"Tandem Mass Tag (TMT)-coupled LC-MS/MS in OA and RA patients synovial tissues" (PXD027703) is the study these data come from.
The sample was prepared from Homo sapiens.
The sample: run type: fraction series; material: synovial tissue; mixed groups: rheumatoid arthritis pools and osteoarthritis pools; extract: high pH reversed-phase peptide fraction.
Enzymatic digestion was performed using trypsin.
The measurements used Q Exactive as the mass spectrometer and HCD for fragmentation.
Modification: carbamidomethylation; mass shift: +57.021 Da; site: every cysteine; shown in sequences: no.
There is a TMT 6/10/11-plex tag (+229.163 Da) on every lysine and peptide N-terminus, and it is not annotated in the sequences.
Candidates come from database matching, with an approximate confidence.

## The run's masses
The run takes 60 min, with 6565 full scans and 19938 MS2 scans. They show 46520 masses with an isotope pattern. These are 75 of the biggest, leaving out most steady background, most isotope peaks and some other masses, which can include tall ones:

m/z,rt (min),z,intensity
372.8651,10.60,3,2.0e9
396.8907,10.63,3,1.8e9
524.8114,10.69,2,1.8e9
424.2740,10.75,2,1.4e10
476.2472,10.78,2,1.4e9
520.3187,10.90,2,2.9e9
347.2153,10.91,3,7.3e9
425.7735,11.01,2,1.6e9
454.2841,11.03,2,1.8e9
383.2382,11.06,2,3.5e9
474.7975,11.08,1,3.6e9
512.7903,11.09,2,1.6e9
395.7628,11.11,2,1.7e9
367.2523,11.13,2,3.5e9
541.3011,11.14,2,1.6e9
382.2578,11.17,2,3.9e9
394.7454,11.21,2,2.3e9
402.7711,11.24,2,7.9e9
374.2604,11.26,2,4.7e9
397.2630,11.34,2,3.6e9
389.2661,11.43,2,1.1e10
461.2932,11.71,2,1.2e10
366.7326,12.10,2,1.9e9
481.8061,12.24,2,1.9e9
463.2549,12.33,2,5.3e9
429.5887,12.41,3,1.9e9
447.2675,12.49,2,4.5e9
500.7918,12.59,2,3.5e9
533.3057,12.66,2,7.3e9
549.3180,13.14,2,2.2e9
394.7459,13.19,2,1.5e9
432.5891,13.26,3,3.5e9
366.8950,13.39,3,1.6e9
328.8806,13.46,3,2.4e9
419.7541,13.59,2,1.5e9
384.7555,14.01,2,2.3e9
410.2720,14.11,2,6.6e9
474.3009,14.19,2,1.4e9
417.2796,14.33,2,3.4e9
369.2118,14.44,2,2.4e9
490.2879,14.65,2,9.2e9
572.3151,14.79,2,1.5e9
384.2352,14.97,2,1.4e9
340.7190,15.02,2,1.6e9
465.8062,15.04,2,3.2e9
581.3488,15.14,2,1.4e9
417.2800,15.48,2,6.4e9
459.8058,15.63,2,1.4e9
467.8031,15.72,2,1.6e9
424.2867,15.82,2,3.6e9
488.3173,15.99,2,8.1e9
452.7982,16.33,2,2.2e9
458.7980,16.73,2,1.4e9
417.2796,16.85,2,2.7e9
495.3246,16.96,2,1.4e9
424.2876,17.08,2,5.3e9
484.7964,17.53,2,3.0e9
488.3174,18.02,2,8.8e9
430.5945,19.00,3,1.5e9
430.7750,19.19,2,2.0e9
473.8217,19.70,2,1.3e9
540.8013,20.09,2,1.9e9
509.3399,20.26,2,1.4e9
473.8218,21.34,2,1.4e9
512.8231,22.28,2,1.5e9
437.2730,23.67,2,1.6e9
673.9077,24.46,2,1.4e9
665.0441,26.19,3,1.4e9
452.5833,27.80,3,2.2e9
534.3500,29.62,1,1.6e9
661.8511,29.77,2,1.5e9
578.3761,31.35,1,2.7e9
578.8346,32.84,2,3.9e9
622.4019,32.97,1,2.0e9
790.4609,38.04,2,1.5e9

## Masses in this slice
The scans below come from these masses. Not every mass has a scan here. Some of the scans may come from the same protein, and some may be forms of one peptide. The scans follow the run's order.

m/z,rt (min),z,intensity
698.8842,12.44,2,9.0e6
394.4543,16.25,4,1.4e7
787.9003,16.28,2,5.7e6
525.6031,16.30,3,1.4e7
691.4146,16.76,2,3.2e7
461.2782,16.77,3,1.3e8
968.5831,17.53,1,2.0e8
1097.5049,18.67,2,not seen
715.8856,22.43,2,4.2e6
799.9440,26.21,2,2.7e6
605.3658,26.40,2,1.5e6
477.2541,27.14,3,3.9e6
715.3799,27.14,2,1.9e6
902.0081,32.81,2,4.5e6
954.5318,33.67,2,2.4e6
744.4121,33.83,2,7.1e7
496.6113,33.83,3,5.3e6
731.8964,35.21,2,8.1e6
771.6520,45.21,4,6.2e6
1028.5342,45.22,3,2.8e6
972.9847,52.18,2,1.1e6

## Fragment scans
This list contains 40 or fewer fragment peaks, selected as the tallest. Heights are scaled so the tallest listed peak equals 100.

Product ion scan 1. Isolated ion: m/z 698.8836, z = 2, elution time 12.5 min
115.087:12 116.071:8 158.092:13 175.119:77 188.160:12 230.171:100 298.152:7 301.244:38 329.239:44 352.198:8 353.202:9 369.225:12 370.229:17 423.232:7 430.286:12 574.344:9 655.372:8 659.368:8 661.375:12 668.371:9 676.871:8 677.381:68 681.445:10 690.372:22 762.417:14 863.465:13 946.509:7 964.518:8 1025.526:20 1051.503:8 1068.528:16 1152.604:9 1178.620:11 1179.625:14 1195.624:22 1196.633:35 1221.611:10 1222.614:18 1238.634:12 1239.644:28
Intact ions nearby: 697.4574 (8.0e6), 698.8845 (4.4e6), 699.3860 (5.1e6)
Candidate: VTSGSTTTTR(+0.98)R
Reliability: 0.85
Other candidates: n/a
Fragment assignments:
y1-NH3 158.092
y1 175.119
tag ion 230.171
a1 301.244
b1 329.239
b2 430.286
b4 574.344
b5 661.375
precursor-NH3++ 690.372
b6 762.417
b7 863.465
b8-H2O 946.509
b8 964.518
y10-NH3 1051.503
y10 1068.528

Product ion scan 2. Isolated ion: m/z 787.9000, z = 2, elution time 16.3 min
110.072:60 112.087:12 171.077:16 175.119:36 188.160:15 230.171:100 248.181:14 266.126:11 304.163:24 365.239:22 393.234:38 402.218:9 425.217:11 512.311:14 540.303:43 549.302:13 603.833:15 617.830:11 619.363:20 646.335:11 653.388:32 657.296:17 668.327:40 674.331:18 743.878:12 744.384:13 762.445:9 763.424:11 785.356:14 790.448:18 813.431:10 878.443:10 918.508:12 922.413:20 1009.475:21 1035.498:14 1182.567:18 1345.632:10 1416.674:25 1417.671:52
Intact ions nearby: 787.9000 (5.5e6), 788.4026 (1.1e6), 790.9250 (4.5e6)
Candidate: YFLHQSHEER
Reliability: 0.99
Other candidates: n/a
Fragment assignments:
imm(H) 110.072
imm(R-NH3) 112.087
y1 175.119
tag ion 230.171
internal HQ 266.126
y2 304.163
a1 365.239
b1 393.234
a2 512.311
b2 540.303
b3 653.388
y5 657.296
y6 785.356
b4 790.448
b5 918.508
y7 922.413
y8 1035.498
y9 1182.567

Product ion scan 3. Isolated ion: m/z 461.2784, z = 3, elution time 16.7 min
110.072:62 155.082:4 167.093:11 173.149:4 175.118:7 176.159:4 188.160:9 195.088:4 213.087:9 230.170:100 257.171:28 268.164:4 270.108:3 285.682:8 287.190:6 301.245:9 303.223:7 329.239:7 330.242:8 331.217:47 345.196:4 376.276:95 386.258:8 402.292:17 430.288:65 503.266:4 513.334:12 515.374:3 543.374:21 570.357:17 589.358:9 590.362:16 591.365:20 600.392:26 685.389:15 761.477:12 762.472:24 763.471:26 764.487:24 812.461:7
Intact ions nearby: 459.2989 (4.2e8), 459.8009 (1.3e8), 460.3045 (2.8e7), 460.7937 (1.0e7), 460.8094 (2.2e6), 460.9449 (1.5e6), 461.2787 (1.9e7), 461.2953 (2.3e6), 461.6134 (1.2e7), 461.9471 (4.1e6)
Candidate: TVIGPDGHK
Reliability: 0.99
Other candidates: n/a
Fragment assignments:
imm(H) 110.072
internal GP 155.082
internal GH-CO 167.093
internal GH 195.088
internal PD 213.087
tag ion 230.170
y2++ 257.171
internal IGP 268.164
internal GPD 270.108
y3++ 285.682
a1 303.223
b1 331.217
y1 376.276
a2 402.292
b2 430.288
y2 513.334
a3 515.374
b3 543.374
y3 570.357
b4 600.392
y4 685.389

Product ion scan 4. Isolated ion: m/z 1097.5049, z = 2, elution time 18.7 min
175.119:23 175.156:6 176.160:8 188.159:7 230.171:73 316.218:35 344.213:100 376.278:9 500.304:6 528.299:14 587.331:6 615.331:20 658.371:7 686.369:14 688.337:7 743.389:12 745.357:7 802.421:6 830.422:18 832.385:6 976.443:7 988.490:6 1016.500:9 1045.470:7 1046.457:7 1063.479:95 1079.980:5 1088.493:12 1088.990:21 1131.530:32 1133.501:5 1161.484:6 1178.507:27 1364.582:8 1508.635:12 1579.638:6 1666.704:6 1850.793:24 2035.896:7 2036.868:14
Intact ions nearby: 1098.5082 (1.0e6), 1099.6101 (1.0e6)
Candidate: NPSSAGSWN(+0.98)SGSSGPGSTGNR
Reliability: 0.99
Other candidates: n/a
Fragment assignments:
y1 175.119
tag ion 230.171
a1 316.218
b1 344.213
a3 500.304
b3 528.299
a4 587.331
b4 615.331
a5 658.371
b5 686.369
y7 688.337
b6 743.389
y8 745.357
a7 802.421
b7 830.422
y9 832.385
y11 976.443
b8 1016.500
y12-H2O 1045.470
y12-NH3 1046.457
y12 1063.479
precursor-H2O++ 1088.493
precursor-NH3++ 1088.990
b9 1131.530
y13-NH3 1161.484
y13 1178.507
y14 1364.582
y16 1508.635
y18 1666.704
y20 1850.793

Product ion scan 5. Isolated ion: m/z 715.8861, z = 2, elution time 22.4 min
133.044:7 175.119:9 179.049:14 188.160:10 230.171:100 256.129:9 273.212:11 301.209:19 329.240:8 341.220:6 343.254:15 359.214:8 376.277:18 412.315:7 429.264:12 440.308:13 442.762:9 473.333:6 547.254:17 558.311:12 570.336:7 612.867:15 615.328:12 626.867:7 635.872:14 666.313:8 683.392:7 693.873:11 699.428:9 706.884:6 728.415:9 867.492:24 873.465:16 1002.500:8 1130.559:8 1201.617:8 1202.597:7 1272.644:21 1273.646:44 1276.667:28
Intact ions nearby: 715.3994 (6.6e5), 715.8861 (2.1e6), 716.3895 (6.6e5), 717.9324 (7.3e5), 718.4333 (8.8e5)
Candidate: AQEGLRPGTLC
Reliability: 0.99
Other candidates: n/a
Fragment assignments:
imm(C(cam)) 133.044
y1 179.049
tag ion 230.171
internal PGT 256.129
a1 273.212
b1 301.209
b2 429.264
b6++ 442.762
y5 547.254
b3 558.311
b4 615.328
b10++ 626.867
precursor-H2O++ 706.884
b5 728.415
b6-NH3 867.492
y8 873.465
y9 1002.500
y10 1130.559

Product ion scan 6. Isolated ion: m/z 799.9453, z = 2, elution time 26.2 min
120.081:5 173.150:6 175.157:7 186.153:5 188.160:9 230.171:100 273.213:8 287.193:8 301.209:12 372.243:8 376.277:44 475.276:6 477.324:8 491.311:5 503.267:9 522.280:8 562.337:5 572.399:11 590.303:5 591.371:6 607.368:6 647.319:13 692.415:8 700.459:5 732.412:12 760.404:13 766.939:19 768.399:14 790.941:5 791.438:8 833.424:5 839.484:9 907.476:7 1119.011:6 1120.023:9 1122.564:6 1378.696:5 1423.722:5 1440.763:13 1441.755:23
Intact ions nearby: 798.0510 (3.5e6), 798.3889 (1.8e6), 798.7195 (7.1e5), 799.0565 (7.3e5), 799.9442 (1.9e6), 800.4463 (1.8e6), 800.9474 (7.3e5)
Candidate: GSESGIFTNTK
Reliability: 0.99
Other candidates: n/a
Fragment assignments:
imm(F) 120.081
tag ion 230.171
b1 287.193
y1 376.277
a3 475.276
y2 477.324
b3 503.267
b4 590.303
y3 591.371
b5 647.319
y4 692.415
a6 732.412
b6 760.404
precursor-H2O++ 790.941
precursor-NH3++ 791.438
y5 839.484
b7 907.476
b9 1122.564

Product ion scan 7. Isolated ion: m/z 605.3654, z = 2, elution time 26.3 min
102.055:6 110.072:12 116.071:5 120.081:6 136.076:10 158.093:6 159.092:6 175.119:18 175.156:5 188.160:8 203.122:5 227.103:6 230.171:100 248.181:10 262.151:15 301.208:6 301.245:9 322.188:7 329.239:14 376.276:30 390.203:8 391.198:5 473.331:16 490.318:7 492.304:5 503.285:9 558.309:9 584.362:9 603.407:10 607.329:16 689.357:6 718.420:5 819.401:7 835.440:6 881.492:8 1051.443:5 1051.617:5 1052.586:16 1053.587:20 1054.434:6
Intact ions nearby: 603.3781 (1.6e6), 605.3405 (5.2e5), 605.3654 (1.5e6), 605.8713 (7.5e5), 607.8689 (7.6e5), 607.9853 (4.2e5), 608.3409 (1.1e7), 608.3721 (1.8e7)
Candidate: none found

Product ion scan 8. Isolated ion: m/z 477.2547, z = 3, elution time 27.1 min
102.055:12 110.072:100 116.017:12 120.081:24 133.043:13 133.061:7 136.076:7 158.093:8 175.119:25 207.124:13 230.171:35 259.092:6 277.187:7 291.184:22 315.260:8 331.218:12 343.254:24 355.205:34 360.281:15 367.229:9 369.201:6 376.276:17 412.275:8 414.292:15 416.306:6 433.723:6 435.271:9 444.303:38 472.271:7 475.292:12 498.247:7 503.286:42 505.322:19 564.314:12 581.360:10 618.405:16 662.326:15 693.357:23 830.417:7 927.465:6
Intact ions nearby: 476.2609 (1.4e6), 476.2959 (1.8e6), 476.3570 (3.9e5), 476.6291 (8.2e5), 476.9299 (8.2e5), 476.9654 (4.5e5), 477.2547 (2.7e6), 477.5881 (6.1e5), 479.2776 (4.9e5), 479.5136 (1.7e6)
Candidate: LCPHEEFLR
Reliability: 0.99
Other candidates: n/a
Fragment assignments:
imm(E) 102.055
imm(H) 110.072
imm(F) 120.081
imm(C(cam)) 133.043
y1-NH3 158.093
y1 175.119
tag ion 230.171
internal EE 259.092
a1 315.260
b1 343.254
b4++ 369.201
b5++ 433.723
y3 435.271
a2 475.292
b6++ 498.247
b2 503.286
y4 564.314
y5 693.357
y6 830.417
y7 927.465

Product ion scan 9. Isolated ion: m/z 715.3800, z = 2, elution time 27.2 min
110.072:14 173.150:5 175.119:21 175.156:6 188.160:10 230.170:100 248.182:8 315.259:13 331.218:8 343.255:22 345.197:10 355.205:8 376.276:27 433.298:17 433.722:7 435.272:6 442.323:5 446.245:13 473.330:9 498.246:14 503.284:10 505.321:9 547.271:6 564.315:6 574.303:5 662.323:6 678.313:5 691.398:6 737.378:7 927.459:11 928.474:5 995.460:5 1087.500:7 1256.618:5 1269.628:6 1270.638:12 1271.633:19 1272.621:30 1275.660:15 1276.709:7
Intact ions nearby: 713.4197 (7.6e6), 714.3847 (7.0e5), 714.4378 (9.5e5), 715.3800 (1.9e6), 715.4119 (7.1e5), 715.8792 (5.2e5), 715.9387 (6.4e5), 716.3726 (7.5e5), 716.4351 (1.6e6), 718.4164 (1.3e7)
The same neutral mass as scan 8, in a different charge state and at about the same time. Shared peaks include scan 8's b1, b2, b5++, b6++, y1, y3 and y4.
Candidate: LCPHEEFLR
Reliability: 0.99
Other candidates: n/a
Fragment assignments:
imm(H) 110.072
y1 175.119
tag ion 230.170
a1 315.259
b1 343.255
b5++ 433.722
y3 435.272
b6++ 498.246
b2 503.284
y4 564.315
y8 1087.500

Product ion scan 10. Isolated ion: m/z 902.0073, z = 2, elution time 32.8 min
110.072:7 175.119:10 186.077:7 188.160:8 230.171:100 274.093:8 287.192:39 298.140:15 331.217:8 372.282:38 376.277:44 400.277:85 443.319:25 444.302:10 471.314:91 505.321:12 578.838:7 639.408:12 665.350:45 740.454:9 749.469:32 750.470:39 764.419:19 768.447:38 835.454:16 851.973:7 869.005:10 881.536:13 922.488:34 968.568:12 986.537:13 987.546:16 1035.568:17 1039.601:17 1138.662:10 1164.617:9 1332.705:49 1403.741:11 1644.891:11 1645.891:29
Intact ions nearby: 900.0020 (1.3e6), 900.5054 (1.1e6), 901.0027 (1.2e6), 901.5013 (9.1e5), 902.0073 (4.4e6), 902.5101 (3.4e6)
Candidate: GLAPAEISAVCEK
Reliability: 0.99
Other candidates: n/a
Fragment assignments:
tag ion 230.171
b1 287.192
internal PAE 298.140
a2 372.282
y1 376.277
b2 400.277
a3 443.319
b3 471.314
y2 505.321
b5 639.408
y3 665.350
a6 740.454
y4 764.419
b6 768.447
y5 835.454
b7 881.536
y6 922.488
b8 968.568
y7 1035.568
b9 1039.601
b10 1138.662
y8 1164.617
y10 1332.705
y11 1403.741

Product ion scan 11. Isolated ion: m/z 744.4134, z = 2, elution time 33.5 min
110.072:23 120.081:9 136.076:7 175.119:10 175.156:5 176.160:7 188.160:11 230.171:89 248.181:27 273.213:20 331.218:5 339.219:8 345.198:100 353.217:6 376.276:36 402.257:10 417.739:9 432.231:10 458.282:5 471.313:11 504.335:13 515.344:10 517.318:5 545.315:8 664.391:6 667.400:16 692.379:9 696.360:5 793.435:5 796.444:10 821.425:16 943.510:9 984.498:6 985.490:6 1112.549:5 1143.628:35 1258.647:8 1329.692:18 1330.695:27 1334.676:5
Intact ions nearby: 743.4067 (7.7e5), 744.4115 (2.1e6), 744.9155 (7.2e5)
Candidate: N(+0.98)SLFEYQK
Reliability: 0.99
Other candidates: n/a
Fragment assignments:
imm(F) 120.081
imm(Y) 136.076
tag ion 230.171
b1 345.198
y1 376.276
b2 432.231
y2 504.335
a3 517.318
b3 545.315
a4 664.391
y3 667.400
b4 692.379
a5 793.435
y4 796.444
b5 821.425
y5 943.510
b6 984.498
b7 1112.549
y7 1143.628

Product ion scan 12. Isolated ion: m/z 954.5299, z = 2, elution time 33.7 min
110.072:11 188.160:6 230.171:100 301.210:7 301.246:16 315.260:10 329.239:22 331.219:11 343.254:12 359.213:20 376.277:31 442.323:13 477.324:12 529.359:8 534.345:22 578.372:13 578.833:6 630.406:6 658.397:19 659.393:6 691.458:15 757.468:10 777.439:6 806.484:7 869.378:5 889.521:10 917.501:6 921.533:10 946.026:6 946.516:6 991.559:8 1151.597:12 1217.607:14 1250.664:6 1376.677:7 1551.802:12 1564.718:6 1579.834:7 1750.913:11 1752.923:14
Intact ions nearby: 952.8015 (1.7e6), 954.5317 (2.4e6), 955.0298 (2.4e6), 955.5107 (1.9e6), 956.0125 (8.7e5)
Candidate: VLSEVCGQDITTK
Reliability: 0.99
Other candidates: n/a
Fragment assignments:
tag ion 230.171
a1 301.246
b1 329.239
y1 376.277
b2 442.323
y2 477.324
b3 529.359
y3 578.372
a4 630.406
b4 658.397
y4 691.458
b5 757.468
y5 806.484
b6 917.501
precursor-NH3++ 946.026
y7 991.559
y8 1151.597
b9 1217.607
y9 1250.664
y12 1579.834

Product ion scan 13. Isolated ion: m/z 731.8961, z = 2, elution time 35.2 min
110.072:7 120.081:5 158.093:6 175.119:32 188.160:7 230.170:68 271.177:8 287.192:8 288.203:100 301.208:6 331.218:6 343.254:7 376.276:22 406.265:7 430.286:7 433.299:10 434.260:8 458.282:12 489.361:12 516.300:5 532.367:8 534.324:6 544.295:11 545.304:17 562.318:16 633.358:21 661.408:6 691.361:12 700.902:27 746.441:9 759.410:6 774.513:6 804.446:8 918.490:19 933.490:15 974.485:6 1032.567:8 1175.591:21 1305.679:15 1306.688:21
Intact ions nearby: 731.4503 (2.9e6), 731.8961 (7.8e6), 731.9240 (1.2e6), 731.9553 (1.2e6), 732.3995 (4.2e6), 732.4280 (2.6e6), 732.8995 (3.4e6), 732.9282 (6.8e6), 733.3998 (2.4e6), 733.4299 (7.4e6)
Candidate: GFQALGDAADIR
Reliability: 0.99
Other candidates: n/a
Fragment assignments:
imm(F) 120.081
y1-NH3 158.093
y1 175.119
tag ion 230.170
y2-NH3 271.177
b1 287.192
y2 288.203
a2 406.265
b2 434.260
a3 534.324
y5 545.304
b3 562.318
b4 633.358
b5 746.441
b7 918.490
b10 1175.591

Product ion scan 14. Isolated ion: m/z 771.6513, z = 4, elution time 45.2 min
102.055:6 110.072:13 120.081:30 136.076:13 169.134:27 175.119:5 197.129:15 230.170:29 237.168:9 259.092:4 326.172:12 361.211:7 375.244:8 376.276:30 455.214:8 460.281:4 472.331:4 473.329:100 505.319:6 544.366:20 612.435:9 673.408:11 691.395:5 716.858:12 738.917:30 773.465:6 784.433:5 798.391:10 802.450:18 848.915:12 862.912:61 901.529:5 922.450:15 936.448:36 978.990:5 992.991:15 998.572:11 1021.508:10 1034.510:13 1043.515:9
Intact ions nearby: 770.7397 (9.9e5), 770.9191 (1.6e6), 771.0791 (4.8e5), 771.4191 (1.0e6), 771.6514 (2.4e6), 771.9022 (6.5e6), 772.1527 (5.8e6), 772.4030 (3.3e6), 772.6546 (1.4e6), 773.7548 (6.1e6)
Candidate: MVGSYGPRPEEYEFLTPVEEAPK
Reliability: 0.99
Other candidates: n/a
Fragment assignments:
imm(E) 102.055
imm(F) 120.081
imm(Y) 136.076
internal PV-CO 169.134
internal PV 197.129
tag ion 230.170
y2++ 237.168
internal EE 259.092
internal PVE 326.172
b1 361.211
y1 376.276
internal PVEE 455.214
b2 460.281
y2 473.329
y3 544.366
y4 673.408
b11++ 716.858
b12++ 798.391
y5 802.450
b13++ 862.912
b14++ 936.448
b15++ 992.991
y7 998.572
b16-H2O++ 1034.510
b16++ 1043.515

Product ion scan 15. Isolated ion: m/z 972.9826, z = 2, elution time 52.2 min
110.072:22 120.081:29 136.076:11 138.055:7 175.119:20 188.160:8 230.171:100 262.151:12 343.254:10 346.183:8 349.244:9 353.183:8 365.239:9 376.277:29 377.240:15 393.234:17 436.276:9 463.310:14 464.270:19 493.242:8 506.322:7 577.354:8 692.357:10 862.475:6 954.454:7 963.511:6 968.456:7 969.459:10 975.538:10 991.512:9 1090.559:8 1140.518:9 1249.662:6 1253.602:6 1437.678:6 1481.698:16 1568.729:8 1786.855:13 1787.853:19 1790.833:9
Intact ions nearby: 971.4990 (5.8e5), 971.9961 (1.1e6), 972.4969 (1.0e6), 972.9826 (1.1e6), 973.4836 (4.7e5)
Candidate: FSPMLGEFVSETESR
Reliability: 0.99
Other candidates: n/a
Fragment assignments:
imm(F) 120.081
y1 175.119
tag ion 230.171
y2 262.151
a1 349.244
b1 377.240
a2 436.276
b2 464.270
b6 862.475
y8 954.454
b7 991.512
y10 1140.518
y11 1253.602
y13 1481.698
y14 1568.729

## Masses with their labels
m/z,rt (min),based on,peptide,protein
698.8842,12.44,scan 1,VTSGSTTTTR(+0.98)R,FGA
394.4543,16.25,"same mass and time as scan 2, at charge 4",YFLHQSHEER,FTH1
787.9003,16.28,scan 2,YFLHQSHEER,FTH1
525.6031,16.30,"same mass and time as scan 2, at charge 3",YFLHQSHEER,FTH1
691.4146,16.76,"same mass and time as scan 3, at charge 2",TVIGPDGHK,FGA
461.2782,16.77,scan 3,TVIGPDGHK,FGA
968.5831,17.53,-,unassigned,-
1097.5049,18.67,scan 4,NPSSAGSWN(+0.98)SGSSGPGSTGNR,FGA
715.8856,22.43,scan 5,AQEGLRPGTLC,CTSG
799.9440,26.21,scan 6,GSESGIFTNTK,FGA
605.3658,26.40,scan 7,unassigned,-
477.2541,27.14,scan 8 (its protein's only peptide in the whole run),LCPHEEFLR,CASP4 (rests on one peptide)
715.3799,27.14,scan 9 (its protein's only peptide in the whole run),LCPHEEFLR,CASP4 (rests on one peptide)
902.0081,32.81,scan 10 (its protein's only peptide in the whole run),GLAPAEISAVCEK,STING1 (rests on one peptide)
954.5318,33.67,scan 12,VLSEVCGQDITTK,PPP2R1A
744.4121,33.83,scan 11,N(+0.98)SLFEYQK,FGA
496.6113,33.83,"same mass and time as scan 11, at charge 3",N(+0.98)SLFEYQK,FGA
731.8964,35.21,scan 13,GFQALGDAADIR,TIMP1
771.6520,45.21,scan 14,MVGSYGPRPEEYEFLTPVEEAPK,ARHGDIB
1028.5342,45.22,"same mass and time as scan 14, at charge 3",MVGSYGPRPEEYEFLTPVEEAPK,ARHGDIB
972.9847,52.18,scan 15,FSPMLGEFVSETESR,FGA

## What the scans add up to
- Scans 1, 3, 4, 6, 11 and 15: 6 peptides of Fibrinogen alpha chain (FGA, P02671). These scans cover residues 90-97, 288-308, 449-459, 468-476 and 533-558 of its 866 residues.